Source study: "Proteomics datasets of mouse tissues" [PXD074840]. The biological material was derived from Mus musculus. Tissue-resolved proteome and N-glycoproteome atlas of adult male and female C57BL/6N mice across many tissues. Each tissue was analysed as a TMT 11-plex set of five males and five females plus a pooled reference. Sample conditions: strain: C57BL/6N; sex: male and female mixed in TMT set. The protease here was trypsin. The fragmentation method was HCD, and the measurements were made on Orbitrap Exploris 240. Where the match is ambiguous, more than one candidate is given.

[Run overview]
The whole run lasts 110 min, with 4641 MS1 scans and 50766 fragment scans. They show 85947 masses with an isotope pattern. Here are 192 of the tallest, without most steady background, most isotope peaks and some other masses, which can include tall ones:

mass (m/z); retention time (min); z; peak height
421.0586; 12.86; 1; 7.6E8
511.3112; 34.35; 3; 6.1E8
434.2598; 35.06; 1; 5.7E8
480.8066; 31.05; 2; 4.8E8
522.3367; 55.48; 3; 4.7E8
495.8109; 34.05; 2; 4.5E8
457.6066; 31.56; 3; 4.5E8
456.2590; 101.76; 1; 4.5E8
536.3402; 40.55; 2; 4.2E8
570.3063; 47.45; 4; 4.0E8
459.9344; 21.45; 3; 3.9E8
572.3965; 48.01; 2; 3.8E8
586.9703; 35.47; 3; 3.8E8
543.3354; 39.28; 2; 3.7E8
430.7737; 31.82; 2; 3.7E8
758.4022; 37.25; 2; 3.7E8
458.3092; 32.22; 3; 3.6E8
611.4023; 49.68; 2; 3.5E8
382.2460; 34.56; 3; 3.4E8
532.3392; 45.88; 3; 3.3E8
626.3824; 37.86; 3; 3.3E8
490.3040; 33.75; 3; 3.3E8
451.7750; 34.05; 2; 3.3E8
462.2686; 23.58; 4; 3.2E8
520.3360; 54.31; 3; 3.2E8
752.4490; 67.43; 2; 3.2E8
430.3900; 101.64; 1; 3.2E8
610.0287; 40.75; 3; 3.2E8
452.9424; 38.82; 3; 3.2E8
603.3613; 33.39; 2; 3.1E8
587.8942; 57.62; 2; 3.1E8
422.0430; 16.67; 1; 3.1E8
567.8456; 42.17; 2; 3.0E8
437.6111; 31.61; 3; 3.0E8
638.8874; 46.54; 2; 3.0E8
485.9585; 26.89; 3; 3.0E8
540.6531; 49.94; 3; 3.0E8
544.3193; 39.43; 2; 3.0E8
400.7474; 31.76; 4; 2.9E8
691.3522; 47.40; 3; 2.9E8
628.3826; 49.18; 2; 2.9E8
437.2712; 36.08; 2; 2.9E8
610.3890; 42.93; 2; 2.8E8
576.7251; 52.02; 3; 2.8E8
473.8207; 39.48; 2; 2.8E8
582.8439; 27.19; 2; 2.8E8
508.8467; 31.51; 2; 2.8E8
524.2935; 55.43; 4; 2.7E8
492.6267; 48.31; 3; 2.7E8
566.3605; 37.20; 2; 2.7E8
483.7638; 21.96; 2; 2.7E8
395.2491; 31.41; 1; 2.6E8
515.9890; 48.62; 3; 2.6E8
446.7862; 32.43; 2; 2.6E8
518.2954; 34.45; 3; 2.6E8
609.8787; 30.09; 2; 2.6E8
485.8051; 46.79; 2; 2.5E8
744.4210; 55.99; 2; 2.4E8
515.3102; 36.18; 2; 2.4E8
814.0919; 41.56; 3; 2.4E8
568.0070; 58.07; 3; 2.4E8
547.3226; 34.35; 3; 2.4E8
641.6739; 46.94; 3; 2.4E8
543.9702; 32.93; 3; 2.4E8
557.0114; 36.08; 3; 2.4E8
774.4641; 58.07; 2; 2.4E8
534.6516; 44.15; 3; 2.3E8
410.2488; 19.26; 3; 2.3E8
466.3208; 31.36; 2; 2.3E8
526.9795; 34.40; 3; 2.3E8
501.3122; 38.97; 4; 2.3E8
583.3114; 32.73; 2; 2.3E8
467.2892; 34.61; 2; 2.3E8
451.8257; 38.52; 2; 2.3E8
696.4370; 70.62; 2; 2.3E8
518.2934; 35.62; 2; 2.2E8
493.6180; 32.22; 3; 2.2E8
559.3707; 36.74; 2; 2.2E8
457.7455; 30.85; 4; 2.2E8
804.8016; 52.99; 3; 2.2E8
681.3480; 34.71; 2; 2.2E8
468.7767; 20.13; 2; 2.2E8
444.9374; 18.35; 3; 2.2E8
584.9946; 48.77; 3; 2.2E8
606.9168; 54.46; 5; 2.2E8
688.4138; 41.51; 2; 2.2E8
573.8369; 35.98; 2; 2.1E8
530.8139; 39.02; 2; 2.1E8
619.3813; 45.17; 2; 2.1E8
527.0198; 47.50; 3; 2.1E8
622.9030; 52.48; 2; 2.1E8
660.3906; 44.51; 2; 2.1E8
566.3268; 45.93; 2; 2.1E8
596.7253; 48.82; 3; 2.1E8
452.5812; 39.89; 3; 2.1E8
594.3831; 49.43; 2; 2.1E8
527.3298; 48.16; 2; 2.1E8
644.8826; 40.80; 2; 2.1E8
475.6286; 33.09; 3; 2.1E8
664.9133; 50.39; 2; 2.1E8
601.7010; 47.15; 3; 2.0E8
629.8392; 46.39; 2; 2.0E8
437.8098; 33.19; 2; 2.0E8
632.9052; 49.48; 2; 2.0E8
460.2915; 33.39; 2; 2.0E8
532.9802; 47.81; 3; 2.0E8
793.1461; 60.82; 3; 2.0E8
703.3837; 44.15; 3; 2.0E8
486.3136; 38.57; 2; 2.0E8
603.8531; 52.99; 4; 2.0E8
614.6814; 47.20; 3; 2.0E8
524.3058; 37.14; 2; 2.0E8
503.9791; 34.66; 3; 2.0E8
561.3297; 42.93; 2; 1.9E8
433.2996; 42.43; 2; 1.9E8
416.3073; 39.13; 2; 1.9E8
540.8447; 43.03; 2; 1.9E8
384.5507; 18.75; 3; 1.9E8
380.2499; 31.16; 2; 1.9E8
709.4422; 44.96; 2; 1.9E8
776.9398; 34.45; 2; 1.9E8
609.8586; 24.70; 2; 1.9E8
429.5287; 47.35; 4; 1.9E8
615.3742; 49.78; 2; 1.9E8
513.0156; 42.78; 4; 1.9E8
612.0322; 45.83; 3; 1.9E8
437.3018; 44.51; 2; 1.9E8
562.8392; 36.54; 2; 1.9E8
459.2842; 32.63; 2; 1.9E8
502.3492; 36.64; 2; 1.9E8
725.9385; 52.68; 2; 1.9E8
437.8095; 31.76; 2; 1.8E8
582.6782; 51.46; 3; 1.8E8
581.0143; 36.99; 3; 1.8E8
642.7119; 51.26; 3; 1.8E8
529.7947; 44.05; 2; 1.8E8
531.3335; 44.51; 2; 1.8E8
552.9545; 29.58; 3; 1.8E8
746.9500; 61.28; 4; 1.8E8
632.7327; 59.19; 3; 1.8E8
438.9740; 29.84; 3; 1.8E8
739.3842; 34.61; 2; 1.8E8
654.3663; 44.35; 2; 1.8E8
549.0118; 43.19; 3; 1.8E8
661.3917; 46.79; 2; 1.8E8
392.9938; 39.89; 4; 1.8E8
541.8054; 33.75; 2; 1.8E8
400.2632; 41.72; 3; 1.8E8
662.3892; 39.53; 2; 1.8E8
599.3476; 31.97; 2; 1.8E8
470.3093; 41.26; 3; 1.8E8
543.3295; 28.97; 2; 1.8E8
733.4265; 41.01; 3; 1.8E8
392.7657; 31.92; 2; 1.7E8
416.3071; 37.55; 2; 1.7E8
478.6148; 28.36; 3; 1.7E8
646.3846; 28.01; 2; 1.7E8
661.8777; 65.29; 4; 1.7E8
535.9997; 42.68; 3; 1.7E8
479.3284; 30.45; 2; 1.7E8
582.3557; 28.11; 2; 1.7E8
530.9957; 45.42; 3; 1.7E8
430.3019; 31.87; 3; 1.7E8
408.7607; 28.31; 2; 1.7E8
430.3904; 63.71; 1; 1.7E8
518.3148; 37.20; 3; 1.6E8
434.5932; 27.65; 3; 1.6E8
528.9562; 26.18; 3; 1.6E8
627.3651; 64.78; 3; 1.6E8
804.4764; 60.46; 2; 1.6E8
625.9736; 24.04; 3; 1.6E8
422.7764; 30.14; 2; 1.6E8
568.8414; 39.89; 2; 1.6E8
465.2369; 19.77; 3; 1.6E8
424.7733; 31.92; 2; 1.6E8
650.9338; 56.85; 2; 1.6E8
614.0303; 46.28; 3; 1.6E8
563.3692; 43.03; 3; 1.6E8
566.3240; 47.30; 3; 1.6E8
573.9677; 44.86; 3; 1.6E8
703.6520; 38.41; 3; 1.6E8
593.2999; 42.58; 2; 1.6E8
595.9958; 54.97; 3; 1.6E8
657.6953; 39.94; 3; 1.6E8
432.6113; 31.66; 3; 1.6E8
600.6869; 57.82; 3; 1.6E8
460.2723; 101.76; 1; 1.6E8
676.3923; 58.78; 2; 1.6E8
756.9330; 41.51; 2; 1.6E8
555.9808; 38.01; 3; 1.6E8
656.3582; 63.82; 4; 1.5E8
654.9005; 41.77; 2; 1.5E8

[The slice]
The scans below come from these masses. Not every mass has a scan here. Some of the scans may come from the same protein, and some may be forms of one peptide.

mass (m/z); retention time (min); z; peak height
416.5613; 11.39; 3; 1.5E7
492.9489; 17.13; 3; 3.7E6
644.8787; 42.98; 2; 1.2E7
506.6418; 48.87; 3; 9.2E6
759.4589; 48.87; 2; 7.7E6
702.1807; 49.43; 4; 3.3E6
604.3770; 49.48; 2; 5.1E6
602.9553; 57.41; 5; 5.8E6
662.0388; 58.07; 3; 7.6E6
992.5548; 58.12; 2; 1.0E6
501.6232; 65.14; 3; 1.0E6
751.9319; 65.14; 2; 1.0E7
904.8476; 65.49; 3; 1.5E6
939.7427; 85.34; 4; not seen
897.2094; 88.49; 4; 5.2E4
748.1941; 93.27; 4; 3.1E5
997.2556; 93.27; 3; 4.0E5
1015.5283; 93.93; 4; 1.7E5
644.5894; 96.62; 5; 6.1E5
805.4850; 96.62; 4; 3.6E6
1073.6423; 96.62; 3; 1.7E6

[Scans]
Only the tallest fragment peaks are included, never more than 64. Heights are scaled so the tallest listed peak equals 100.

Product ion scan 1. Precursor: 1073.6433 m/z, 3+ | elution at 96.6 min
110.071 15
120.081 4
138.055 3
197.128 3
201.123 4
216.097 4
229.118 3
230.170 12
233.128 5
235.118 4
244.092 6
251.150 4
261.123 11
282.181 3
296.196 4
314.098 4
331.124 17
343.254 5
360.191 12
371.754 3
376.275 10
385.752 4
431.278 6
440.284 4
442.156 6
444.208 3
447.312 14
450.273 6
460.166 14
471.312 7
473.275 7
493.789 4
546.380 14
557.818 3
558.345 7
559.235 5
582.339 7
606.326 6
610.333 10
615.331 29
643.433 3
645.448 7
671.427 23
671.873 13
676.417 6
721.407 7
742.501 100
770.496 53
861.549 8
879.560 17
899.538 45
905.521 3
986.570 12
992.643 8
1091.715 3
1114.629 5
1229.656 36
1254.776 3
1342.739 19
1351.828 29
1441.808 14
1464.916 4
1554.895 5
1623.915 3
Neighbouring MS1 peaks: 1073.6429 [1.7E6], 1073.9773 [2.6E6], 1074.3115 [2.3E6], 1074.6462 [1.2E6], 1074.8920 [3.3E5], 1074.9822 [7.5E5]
Candidates:
#1 [+229.1629]-LQSLVESQDLVISLLPYVLHPVVAK[+229.1629] (firm)
Source protein: Alpha-aminoadipic semialdehyde synthase, mitochondrial (Aass, Q99K67)
Peaks accounted for:
742.501,y5
770.496,b5
899.538,b6
1229.656,b9
1351.828,y10
671.427,b4
1342.739,b10
331.124,internal SQD
879.560,y6
110.071,imm(H)
1441.808,b11
546.380,y3
447.312,y2
460.166,internal ESQD
360.191,internal PYV
230.170,cleaved tag
986.570,b7
261.123,internal PY
376.275,y1
610.333,internal PYVLH
992.643,y7
645.448,y4
471.312,b2
473.275,internal LPYV
558.345,b3
676.417,y10++
244.092,internal QD
233.128,internal PY-CO
1554.895,b12
1114.629,b8
343.254,b1
201.123,internal SL
296.196,internal PVV
216.097,internal QS
251.150,internal LH
235.118,internal HP
1464.916,y11
440.284,y6++
1623.915,b13-H2O
197.128,internal PV
1091.715,y8
229.118,internal VE
643.433,a4
444.208,internal VESQ
371.754,y5++
1254.776,y9

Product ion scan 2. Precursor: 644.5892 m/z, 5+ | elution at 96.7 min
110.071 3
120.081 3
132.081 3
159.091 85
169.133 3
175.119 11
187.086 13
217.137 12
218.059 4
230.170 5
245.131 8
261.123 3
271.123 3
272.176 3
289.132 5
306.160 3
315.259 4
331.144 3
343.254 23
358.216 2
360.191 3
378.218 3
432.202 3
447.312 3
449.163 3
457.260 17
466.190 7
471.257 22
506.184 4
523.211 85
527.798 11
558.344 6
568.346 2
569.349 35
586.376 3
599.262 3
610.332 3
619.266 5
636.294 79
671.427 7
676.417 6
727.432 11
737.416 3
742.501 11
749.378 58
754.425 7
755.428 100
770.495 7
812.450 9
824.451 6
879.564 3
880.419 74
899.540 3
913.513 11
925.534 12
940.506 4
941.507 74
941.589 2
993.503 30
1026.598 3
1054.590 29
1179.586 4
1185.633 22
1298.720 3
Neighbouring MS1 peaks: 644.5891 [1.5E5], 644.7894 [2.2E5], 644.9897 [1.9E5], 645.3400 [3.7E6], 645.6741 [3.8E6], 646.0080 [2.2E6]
Same neutral mass as scan 1, at another charge and at about the same time. Recurring here: that scan's b3, b4, b5, b6, y2, y5, y6 and y10++.
Candidates:
#1 [+229.1629]-LQSLVESQDLVISLLPYVLHPVVAK[+229.1629] (good)
Source protein: Alpha-aminoadipic semialdehyde synthase, mitochondrial (Aass, Q99K67)
Peaks accounted for:
343.254,b1
742.501,y5
671.427,b4
770.495,b5
676.417,y10++
558.344,b3
230.170,cleaved tag
315.259,a1
899.540,b6
879.564,y6
110.071,imm(H)
447.312,y2
Probable co-eluting peptide: [+229.1629]-IPEWWLMILGC[+57.0215]MR/3 at m/z 645.34, with y1 175.119, y2 306.160, y3 466.190, y4 523.211, b3 569.349, y5 636.294, y6 749.378, b4 755.428, y7 880.419, b5 941.507, y8 993.503, b6 1054.590, y9 1179.586, b7 1185.633, b8 1298.720

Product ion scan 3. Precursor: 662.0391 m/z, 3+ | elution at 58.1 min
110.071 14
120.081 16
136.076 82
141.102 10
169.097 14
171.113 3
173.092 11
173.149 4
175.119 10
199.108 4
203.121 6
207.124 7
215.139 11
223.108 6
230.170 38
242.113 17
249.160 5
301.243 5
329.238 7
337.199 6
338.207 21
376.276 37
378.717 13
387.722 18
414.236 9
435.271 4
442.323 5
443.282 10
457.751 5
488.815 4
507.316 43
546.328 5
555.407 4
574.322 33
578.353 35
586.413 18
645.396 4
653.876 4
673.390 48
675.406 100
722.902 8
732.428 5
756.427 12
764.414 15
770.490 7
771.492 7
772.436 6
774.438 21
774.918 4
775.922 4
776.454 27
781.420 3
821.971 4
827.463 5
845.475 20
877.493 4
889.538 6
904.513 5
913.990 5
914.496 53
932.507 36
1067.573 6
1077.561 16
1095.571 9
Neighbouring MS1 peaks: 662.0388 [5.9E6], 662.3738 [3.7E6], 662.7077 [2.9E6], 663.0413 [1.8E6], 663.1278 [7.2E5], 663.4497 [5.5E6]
Candidates:
#1 [+229.1629]-VNMVTASYITPAMK[+229.1629] (firm)
Source protein: Alpha-aminoadipic semialdehyde synthase, mitochondrial (Aass, Q99K67)
Peaks accounted for:
675.406,y4
136.076,imm(Y)
914.496,b7-H2O
673.390,b4
507.316,y2
230.170,cleaved tag
376.276,y1
932.507,b7
578.353,y3
574.322,b3
776.454,y5
338.207,y4++
774.438,b5
845.475,b6
1077.561,b8-H2O
169.097,internal PA
756.427,b5-H2O
173.092,internal TA
215.139,internal IT
443.282,b2
141.102,internal PA-CO
1095.571,b8
329.238,b1
889.538,y6
1067.573,a8
827.463,b6-H2O
301.243,a1
904.513,a7
546.328,a3
645.396,a4
199.108,internal TP
171.113,internal TP-CO

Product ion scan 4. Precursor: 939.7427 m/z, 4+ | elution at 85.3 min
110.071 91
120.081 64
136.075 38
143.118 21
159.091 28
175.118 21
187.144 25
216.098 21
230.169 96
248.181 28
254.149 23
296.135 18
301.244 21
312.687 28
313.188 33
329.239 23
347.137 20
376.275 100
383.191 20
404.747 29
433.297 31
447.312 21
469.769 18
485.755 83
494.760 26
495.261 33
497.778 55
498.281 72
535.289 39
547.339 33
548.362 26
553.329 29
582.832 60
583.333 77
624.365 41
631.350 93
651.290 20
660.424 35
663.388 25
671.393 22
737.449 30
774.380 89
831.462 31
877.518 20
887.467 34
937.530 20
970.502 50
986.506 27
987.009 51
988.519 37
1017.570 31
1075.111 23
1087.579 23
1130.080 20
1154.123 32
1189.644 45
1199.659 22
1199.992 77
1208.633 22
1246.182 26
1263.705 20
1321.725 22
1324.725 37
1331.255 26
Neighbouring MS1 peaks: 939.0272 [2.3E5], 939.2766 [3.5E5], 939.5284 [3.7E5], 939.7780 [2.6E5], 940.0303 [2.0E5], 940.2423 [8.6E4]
Candidates:
#1 [+229.1629]-SVDDAGITVIGELGLDPGLDHMLAMETIDTAK[+229.1629] (good)
Source protein: Alpha-aminoadipic semialdehyde synthase, mitochondrial (Aass, Q99K67)
Peaks accounted for:
376.275,y1
230.169,cleaved tag
110.071,imm(H)
774.380,b6
987.009,y16++ M+1
970.502,b8-H2O
988.519,b8
887.467,b7
986.506,y16++
548.362,y3
663.388,y4
1087.579,b9
1208.633,y9
1321.725,y10
447.312,y2
383.191,internal GLDP
651.290,internal PGLDHM
877.518,y6

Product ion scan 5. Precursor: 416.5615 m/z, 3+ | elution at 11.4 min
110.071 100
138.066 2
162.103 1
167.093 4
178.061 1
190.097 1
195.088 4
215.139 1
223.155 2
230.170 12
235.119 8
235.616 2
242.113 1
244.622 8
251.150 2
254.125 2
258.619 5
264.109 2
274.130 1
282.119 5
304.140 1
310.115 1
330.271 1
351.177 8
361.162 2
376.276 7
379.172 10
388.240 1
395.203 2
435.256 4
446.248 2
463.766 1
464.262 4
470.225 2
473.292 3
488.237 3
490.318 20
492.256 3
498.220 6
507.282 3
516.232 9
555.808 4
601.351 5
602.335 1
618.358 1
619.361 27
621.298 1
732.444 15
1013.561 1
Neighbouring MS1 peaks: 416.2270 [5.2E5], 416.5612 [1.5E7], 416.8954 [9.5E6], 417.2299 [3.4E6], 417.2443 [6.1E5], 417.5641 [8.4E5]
Candidates:
#1 HPSGHLENK[+229.1629] (firm)
Source protein: Alpha-aminoadipic semialdehyde synthase, mitochondrial (Aass, Q99K67)
Peaks accounted for:
110.071,imm(H)
619.361,y3
490.318,y2
732.444,y4
230.170,cleaved tag
379.172,b4
516.232,b5
351.177,a4
235.119,b2
376.276,y1
498.220,b5-H2O
258.619,b5++
282.119,internal SGH
601.351,y3-H2O
195.088,internal GH
555.808,y8++
167.093,internal GH-CO
435.256,y5++
488.237,a5
507.282,y7++
473.292,y2-NH3
492.256,internal PSGHL
264.109,internal SGH-H2O
251.150,internal HL
361.162,b4-H2O
395.203,internal SGHL
223.155,internal HL-CO
242.113,internal PSG
1013.561,y7
463.766,y6++
602.335,y3-NH3
621.298,internal PSGHLE
304.140,b3-H2O

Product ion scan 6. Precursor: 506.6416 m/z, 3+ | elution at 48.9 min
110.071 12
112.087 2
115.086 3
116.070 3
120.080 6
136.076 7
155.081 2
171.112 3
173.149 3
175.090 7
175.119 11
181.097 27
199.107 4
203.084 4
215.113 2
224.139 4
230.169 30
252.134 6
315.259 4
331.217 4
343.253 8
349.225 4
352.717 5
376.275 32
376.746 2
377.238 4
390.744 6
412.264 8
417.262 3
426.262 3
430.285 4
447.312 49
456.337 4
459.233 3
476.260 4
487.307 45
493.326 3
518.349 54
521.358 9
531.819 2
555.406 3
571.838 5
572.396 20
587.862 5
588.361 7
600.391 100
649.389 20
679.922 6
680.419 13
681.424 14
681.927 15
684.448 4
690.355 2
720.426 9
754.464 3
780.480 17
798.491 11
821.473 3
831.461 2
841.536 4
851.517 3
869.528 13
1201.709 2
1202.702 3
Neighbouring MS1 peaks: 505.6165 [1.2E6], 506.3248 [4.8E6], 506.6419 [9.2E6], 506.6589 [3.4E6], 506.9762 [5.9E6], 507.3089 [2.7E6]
Candidates:
#1 [+229.1629]-TVGLPTAMAAK[+229.1629] (firm)
Source protein: Alpha-aminoadipic semialdehyde synthase, mitochondrial (Aass, Q99K67)
Peaks accounted for:
600.391,b4
518.349,y3
447.312,y2
487.307,b3
376.275,y1
230.169,cleaved tag
181.097,internal PT-H2O
572.396,a4
649.389,y4
780.480,b6-H2O
869.528,b7
798.491,b6
720.426,y5
175.090,internal AM-CO
430.285,b2
841.536,a7
203.084,internal AM
199.107,internal PT
331.217,b1
171.112,internal GL
821.473,y6
851.517,b7-H2O

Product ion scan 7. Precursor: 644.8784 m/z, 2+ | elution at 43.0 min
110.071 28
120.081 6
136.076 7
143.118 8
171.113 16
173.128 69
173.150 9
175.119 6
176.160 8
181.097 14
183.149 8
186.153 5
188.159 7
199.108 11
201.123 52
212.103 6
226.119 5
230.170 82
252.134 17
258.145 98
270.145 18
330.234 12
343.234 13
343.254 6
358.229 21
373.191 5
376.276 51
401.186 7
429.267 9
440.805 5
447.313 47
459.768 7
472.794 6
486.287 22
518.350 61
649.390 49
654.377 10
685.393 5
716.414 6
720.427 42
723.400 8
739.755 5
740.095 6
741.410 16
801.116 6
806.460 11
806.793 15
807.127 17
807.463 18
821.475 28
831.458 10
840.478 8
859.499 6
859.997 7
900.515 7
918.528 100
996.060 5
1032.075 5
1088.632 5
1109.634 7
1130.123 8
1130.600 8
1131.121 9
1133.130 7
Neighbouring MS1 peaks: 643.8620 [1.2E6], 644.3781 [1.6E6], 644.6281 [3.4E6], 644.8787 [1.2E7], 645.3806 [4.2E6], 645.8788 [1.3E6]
Relative to scan 6, the neutral mass is about 229.16 Da lighter. Recurring here: scan 6's y1, y2, y3, y4, y5 and y6. Shifted by that mass: that scan's b2 to 201.123, b3 to 258.145.
Candidates:
#1 TVGLPTAMAAK[+229.1629] (firm)
Source protein: Alpha-aminoadipic semialdehyde synthase, mitochondrial (Aass, Q99K67)
Peaks accounted for:
918.528,y7
258.145,b3
230.170,cleaved tag
173.128,a2
518.350,y3
201.123,b2
376.276,y1
649.390,y4
447.313,y2
720.427,y5
821.475,y6
270.145,internal PTA
252.134,internal PTA-H2O
171.113,internal GL
181.097,internal PT-H2O
199.108,internal PT
143.118,internal GL-CO
900.515,y7-H2O
401.186,internal PTAM
459.768,y7++
1088.632,y9

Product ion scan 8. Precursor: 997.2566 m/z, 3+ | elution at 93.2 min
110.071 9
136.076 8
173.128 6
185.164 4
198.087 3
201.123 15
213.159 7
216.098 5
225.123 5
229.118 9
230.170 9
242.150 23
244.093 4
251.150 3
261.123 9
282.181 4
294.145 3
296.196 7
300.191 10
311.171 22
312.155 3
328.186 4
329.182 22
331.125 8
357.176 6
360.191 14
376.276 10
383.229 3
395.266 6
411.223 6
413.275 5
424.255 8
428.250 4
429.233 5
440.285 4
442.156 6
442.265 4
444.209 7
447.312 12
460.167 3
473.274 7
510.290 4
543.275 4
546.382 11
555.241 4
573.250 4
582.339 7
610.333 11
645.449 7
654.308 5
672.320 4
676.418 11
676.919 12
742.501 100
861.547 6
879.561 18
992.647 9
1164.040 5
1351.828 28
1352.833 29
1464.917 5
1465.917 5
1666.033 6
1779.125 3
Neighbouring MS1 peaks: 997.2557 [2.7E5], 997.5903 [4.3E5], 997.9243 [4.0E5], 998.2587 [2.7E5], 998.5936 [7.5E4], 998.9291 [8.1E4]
Relative to scan 1, this peptide measures about 229.16 Da lighter. Shared peaks include scan 1's y4, y5, y6, y6++, y7, y10, y10++ and y11. Shifted by that mass: scan 1's b2 to 242.150, b3 to 329.182, b4 to 442.265.
Candidates:
#1 LQSLVESQDLVISLLPYVLHPVVAK[+229.1629] (firm)
Source protein: Alpha-aminoadipic semialdehyde synthase, mitochondrial (Aass, Q99K67)
Peaks accounted for:
742.501,y5
1352.833,y10 M+1
1351.828,y10
242.150,b2
311.171,b3-H2O
329.182,b3
879.561,y6
201.123,internal SL
360.191,internal PYV
447.312,y2
676.919,y10++ M+1
546.382,y3
676.418,y10++
610.333,internal PYVLH
376.276,y1
300.191,internal SLV
992.647,y7
110.071,imm(H)
229.118,internal VE
230.170,cleaved tag
261.123,internal PY
331.125,internal SQD
136.076,imm(Y)
424.255,b4-H2O
213.159,internal LV
473.274,internal LPYV
444.209,internal VESQ
296.196,internal PVV
645.449,y4
357.176,internal QDL
173.128,internal SL-CO
216.098,internal QS
1465.917,y11 M+1
225.123,b2-NH3
413.275,internal LVIS
1464.917,y11
429.233,internal SLVE
282.181,internal SLV-H2O
328.186,internal DLV
428.250,internal QSLV
185.164,internal LV-CO
442.265,b4
244.093,internal QD
440.285,y6++
460.167,internal ESQD
312.155,b3-NH3
198.087,internal QS-H2O
251.150,internal LH

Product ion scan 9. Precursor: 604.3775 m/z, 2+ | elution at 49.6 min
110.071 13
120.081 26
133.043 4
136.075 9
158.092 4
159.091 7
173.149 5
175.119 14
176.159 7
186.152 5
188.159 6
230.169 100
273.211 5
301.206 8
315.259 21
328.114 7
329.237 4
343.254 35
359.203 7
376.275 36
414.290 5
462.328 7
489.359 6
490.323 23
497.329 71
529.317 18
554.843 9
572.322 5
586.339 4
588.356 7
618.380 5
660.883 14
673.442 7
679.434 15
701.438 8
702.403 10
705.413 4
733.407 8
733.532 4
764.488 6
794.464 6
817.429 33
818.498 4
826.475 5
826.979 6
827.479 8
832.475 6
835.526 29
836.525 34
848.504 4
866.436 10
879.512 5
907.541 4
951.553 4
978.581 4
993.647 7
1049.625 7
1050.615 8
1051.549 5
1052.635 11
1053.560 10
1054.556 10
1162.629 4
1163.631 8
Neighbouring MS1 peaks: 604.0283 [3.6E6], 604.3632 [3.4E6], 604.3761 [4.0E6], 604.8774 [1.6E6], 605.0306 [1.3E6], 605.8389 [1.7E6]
Candidates:
#1 [+229.1629]-ALN[+0.9840]GFVK[+229.1629] (firm)
Source protein: Alpha-aminoadipic semialdehyde synthase, mitochondrial (Aass, Q99K67)
Peaks accounted for:
230.169,cleaved tag
376.275,y1
120.081,imm(F)
529.317,b3
679.434,y4
301.206,b1
733.407,b5
832.475,b6
794.464,y5
273.211,a1
414.290,b2
705.413,a5
907.541,y6
586.339,b4

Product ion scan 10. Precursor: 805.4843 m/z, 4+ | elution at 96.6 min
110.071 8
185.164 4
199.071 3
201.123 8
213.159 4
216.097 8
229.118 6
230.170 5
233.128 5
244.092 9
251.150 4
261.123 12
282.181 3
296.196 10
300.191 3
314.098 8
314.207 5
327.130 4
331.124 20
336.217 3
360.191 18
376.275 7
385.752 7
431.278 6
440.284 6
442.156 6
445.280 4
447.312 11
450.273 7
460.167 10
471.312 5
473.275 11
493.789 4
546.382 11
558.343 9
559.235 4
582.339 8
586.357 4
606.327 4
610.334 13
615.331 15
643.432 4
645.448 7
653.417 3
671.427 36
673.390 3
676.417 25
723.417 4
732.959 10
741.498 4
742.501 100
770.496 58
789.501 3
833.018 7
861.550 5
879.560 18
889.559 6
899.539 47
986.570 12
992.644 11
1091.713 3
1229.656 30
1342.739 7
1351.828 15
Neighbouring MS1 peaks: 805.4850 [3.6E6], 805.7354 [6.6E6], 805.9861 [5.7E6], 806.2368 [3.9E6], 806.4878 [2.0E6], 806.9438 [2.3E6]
Same neutral mass as scan 1, in a different charge state and at about the same time. The peaks in common include that scan's y4, y5, y6, y6++, y7, y8, y10 and y10++.
Candidates:
#1 [+229.1629]-LQSLVESQDLVISLLPYVLHPVVAK[+229.1629] (firm)
Source protein: Alpha-aminoadipic semialdehyde synthase, mitochondrial (Aass, Q99K67)
Peaks accounted for:
742.501,y5
770.496,b5
899.539,b6
671.427,b4
1229.656,b9
676.417,y10++
331.124,internal SQD
879.560,y6
360.191,internal PYV
1351.828,y10
610.334,internal PYVLH
261.123,internal PY
986.570,b7
546.382,y3
447.312,y2
992.644,y7
473.275,internal LPYV
732.959,y11++
296.196,internal PVV
460.167,internal ESQD
558.343,b3
244.092,internal QD
110.071,imm(H)
201.123,internal SL
216.097,internal QS
645.448,y4
833.018,y13++
376.275,y1
1342.739,b10
229.118,internal VE
440.284,y6++
889.559,y14++
230.170,cleaved tag
314.207,internal ISL
471.312,b2
233.128,internal PY-CO
251.150,internal LH
643.432,a4
213.159,internal LV
185.164,internal LV-CO
282.181,internal SLV-H2O
653.417,b4-H2O
300.191,internal SLV
1091.713,y8
789.501,y12++

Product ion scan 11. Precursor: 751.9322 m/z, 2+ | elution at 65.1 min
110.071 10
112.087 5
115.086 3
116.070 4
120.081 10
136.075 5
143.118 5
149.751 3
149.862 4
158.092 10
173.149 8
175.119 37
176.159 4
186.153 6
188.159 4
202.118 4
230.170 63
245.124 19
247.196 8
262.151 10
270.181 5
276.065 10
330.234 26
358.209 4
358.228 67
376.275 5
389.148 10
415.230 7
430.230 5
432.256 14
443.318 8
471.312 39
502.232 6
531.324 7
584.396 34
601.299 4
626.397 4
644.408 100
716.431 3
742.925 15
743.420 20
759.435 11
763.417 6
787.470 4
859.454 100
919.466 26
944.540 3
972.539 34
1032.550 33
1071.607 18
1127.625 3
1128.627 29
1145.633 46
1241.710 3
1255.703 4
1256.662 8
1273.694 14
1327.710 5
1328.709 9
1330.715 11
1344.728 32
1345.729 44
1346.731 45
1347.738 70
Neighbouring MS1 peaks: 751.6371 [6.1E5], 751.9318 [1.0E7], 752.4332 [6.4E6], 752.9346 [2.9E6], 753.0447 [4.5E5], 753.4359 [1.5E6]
Candidates:
#1 [+229.1629]-QLLC[+57.0215]DLVGISR (firm)
Source protein: Alpha-aminoadipic semialdehyde synthase, mitochondrial (Aass, Q99K67)
Peaks accounted for:
644.408,y6
859.454,b5
358.228,b1
230.170,cleaved tag
1145.633,y10
471.312,b2
175.119,y1
584.396,b3
972.539,b6
1032.550,y9
1128.627,b8
330.234,a1
919.466,y8
743.420,precursor-NH3++
245.124,y2-NH3
1071.607,b7
742.925,precursor-H2O++
432.256,y4
759.435,y7
158.092,y1-NH3
276.065,internal C[+57.0215]D
389.148,internal LC[+57.0215]D
262.151,y2
443.318,a2
531.324,y5
415.230,y4-NH3
502.232,internal LLC[+57.0215]D
112.087,imm(R-NH3)
270.181,internal LVG
626.397,y6-H2O
358.209,y3-NH3
1241.710,b9
944.540,a6
1127.625,y10-H2O

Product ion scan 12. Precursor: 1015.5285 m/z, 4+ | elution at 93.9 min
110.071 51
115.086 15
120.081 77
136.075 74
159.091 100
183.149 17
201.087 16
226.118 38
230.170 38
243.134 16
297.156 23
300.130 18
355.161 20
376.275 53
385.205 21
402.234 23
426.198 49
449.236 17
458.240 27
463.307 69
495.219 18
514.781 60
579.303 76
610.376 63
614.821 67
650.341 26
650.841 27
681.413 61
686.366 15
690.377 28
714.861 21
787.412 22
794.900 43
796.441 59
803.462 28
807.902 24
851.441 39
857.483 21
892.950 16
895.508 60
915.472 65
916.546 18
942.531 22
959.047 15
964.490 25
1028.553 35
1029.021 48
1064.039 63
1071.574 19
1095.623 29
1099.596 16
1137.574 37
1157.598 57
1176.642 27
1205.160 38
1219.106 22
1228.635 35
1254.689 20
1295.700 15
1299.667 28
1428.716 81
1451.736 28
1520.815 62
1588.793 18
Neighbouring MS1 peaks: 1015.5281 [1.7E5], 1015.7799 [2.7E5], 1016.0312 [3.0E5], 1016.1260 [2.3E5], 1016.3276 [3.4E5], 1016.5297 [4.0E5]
Candidates:
#1 [+229.1629]-LGGDNTQLEAAEWLGLLGDEQVPQAESIVDAFSK[+229.1629] (firm)
Source protein: Alpha-aminoadipic semialdehyde synthase, mitochondrial (Aass, Q99K67)
Peaks accounted for:
159.091,imm(W)
1428.716,b12
120.081,imm(F)
463.307,y2
915.472,b7
610.376,y3
1520.815,y12
681.413,y4
895.508,y6
796.441,y5
1157.598,b9
376.275,y1
426.198,internal PQAE
226.118,internal PQ
230.170,cleaved tag
1228.635,b10
1028.553,b8
1095.623,y8
1299.667,b11
297.156,internal PQA
787.412,b6
385.205,internal LEAA
243.134,internal LE
201.087,internal EA
686.366,b5
1295.700,y10

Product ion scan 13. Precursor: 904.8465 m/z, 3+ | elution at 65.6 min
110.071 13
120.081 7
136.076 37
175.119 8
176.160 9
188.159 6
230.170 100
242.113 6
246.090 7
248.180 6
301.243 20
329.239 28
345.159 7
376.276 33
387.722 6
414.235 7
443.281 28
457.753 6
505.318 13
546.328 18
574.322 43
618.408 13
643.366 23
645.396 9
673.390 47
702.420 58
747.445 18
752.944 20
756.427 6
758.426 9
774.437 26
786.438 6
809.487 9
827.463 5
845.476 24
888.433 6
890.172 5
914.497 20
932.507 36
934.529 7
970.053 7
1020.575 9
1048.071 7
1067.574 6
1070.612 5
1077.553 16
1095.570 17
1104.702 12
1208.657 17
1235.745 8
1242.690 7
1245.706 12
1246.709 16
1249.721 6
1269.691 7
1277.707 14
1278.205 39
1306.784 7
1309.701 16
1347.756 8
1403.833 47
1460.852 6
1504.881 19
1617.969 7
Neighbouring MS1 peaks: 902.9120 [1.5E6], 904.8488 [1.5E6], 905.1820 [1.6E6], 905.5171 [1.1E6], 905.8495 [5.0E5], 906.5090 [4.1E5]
Relative to scan 3, the neutral mass is about 728.42 Da heavier. The peaks in common include that scan's b2, b3, b4, b5, b6, b7, b8 and y1. Shifted by that mass, divided by the ion's charge: that scan's y2 to 1235.745 (y6 here), y3 to 1306.784 (y7 here), y4 to 1403.833 (y8 here), y4++ to 702.420 (y8++ here), y5 to 1504.881 (y9 here).
Candidates:
#1 [+229.1629]-VNMVTASYITPAMK[+229.1629]ELEK[+229.1629] (firm)
Source protein: Alpha-aminoadipic semialdehyde synthase, mitochondrial (Aass, Q99K67)
Peaks accounted for:
230.170,cleaved tag
702.420,y8++
1403.833,y8
673.390,b4
574.322,b3
136.076,imm(Y)
932.507,b7
376.276,y1
443.281,b2
329.239,b1
774.437,b5
845.476,b6
301.243,a1
914.497,b7-H2O
752.944,y9++
1504.881,y9
546.328,a3
747.445,y4
1095.570,b8
1208.657,b9
1309.701,b10
1077.553,b8-H2O
505.318,y2
618.408,y3
1104.702,y5
1020.575,y14++
809.487,y10++
645.396,a4
1235.745,y6
934.529,y12++
1617.969,y10
345.159,internal NMV
246.090,internal NM
970.053,y13++
1306.784,y7
1048.071,b15++
756.427,b5-H2O
786.438,internal PAMK[+229.1629]E
1067.574,a8
827.463,b6-H2O

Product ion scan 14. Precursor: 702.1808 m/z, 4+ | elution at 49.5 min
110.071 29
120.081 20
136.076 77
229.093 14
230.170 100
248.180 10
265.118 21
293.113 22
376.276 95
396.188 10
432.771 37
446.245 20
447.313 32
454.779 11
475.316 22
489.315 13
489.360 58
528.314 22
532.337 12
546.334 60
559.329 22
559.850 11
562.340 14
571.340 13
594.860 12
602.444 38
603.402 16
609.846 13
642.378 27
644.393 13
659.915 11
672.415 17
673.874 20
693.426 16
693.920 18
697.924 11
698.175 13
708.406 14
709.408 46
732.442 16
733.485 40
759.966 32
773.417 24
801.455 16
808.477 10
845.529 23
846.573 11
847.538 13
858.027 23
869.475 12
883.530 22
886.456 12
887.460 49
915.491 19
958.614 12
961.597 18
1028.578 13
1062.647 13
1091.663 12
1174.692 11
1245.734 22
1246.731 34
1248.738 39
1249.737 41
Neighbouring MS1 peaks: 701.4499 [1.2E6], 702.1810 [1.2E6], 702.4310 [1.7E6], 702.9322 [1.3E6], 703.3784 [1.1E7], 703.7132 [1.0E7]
Candidates:
#1 [+229.1629]-K[+229.1629]YNINPVSLTVGK[+229.1629]QEAK[+229.1629] (firm)
Source protein: Alpha-aminoadipic semialdehyde synthase, mitochondrial (Aass, Q99K67)
Peaks accounted for:
230.170,cleaved tag
376.276,y1
136.076,imm(Y)
546.334,b5++
432.771,b3++
447.313,y2
759.966,y10++
858.027,y12++
559.329,y3-NH3
698.175,precursor-NH3++++ M+1
489.315,b4++
644.393,b7++
1091.663,b5
594.860,b6++
697.924,precursor-NH3++++
559.850,y6++

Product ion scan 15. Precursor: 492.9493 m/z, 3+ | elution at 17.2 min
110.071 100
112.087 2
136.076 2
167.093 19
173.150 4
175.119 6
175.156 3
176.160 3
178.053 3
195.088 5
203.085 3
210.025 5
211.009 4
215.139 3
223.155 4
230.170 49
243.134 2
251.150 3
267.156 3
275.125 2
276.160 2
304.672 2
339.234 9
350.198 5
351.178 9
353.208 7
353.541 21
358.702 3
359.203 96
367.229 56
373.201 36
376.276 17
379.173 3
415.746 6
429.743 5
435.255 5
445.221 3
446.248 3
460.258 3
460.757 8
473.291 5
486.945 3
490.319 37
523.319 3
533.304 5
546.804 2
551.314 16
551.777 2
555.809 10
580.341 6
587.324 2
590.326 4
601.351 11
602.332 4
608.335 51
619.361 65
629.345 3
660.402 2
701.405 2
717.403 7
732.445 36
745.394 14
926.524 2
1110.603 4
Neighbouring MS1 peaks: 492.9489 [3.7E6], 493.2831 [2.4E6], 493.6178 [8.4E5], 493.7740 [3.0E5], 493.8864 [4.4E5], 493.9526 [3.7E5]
Against scan 5, this peptide measures about 229.16 Da heavier. Shared peaks include scan 5's y1, y2, y3, y4, y5++ and y8++. Shifted by that mass, divided by the ion's charge: scan 5's b4 to 608.335, b5 to 745.394, b5++ to 373.201.
Candidates:
#1 [+229.1629]-HPSGHLENK[+229.1629] (firm)
Source protein: Alpha-aminoadipic semialdehyde synthase, mitochondrial (Aass, Q99K67)
Peaks accounted for:
110.071,imm(H)
619.361,y3
367.229,b1
608.335,b4
230.170,cleaved tag
490.319,y2
373.201,b5++
732.445,y4
167.093,internal GH-CO
376.276,y1
551.314,b3
745.394,b5
601.351,y3-H2O
555.809,y8++
339.234,a1
717.403,a5
580.341,a4
429.743,b6++
195.088,internal GH
473.291,y2-NH3
435.255,y5++
533.304,b3-H2O
590.326,b4-H2O
1110.603,y8
602.332,y3-NH3
223.155,internal HL-CO
251.150,internal HL
486.945,precursor-H2O+++
267.156,b3-H2O++
523.319,a3
215.139,internal LE-CO
379.173,internal PSGH
304.672,b4++
243.134,internal LE
926.524,y6
546.804,y8-H2O++
276.160,b3++

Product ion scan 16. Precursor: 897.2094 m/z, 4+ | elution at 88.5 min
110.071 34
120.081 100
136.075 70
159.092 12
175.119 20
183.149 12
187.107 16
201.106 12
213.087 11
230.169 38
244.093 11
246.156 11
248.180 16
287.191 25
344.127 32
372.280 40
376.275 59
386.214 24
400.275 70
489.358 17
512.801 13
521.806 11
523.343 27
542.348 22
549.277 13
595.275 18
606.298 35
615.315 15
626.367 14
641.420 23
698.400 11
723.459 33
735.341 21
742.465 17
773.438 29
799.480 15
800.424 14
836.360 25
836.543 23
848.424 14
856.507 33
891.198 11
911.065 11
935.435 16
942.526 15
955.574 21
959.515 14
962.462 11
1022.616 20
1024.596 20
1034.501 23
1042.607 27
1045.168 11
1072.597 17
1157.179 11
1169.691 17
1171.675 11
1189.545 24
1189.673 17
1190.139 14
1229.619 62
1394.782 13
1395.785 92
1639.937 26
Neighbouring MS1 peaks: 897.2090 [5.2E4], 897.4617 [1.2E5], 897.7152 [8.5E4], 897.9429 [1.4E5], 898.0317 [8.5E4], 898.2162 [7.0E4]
Candidates:
#1 [+229.1629]-VVNVTGGVSFLNSVTPMDYFPGLNLEGYPNR (firm)
Source protein: Alpha-aminoadipic semialdehyde synthase, mitochondrial (Aass, Q99K67)
Peaks accounted for:
120.081,imm(F)
136.075,imm(Y)
1229.619,y11
230.169,cleaved tag
606.298,y5
856.507,b7
344.127,internal PMD
1042.607,b9
386.214,y3
641.420,b4
542.348,b3
955.574,b8
735.341,y6
1024.596,b9-H2O
175.119,y1
742.465,b5
1189.673,b10
799.480,b6
615.315,y11++
848.424,y7
549.277,y4
962.462,y8
1171.675,b10-H2O

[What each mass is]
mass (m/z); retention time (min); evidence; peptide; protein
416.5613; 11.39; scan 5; HPSGHLENK[+229.1629]; Aass
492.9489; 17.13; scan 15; [+229.1629]-HPSGHLENK[+229.1629]; Aass
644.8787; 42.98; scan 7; TVGLPTAMAAK[+229.1629]; Aass
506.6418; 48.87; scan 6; [+229.1629]-TVGLPTAMAAK[+229.1629]; Aass
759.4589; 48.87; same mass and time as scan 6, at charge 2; [+229.1629]-TVGLPTAMAAK[+229.1629]; Aass
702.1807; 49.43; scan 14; [+229.1629]-K[+229.1629]YNINPVSLTVGK[+229.1629]QEAK[+229.1629]; Aass
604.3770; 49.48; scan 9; [+229.1629]-ALN[+0.9840]GFVK[+229.1629]; Aass
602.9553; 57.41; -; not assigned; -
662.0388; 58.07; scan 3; [+229.1629]-VNMVTASYITPAMK[+229.1629]; Aass
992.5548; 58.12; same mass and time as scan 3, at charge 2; [+229.1629]-VNMVTASYITPAMK[+229.1629]; Aass
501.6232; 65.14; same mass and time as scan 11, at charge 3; [+229.1629]-QLLC[+57.0215]DLVGISR; Aass
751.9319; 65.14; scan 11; [+229.1629]-QLLC[+57.0215]DLVGISR; Aass
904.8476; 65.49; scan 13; [+229.1629]-VNMVTASYITPAMK[+229.1629]ELEK[+229.1629]; Aass
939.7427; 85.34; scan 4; [+229.1629]-SVDDAGITVIGELGLDPGLDHMLAMETIDTAK[+229.1629]; Aass
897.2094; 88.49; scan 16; [+229.1629]-VVNVTGGVSFLNSVTPMDYFPGLNLEGYPNR; Aass
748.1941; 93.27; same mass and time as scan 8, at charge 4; LQSLVESQDLVISLLPYVLHPVVAK[+229.1629]; Aass
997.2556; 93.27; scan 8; LQSLVESQDLVISLLPYVLHPVVAK[+229.1629]; Aass
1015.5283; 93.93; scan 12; [+229.1629]-LGGDNTQLEAAEWLGLLGDEQVPQAESIVDAFSK[+229.1629]; Aass
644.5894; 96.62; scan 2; [+229.1629]-LQSLVESQDLVISLLPYVLHPVVAK[+229.1629]; Aass
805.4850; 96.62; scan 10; [+229.1629]-LQSLVESQDLVISLLPYVLHPVVAK[+229.1629]; Aass
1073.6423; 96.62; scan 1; [+229.1629]-LQSLVESQDLVISLLPYVLHPVVAK[+229.1629]; Aass

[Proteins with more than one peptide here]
- Scans 1, 2, 3, 4, 5, 6, 7, 8, 9, 10, 11, 12, 13, 14, 15 and 16: 11 peptides of Alpha-aminoadipic semialdehyde synthase, mitochondrial (Aass, Q99K67). These scans cover residues 523-564, 571-620, 673-703, 733-739, 762-772, 787-820, 846-854 and 873-883 of its 926 residues.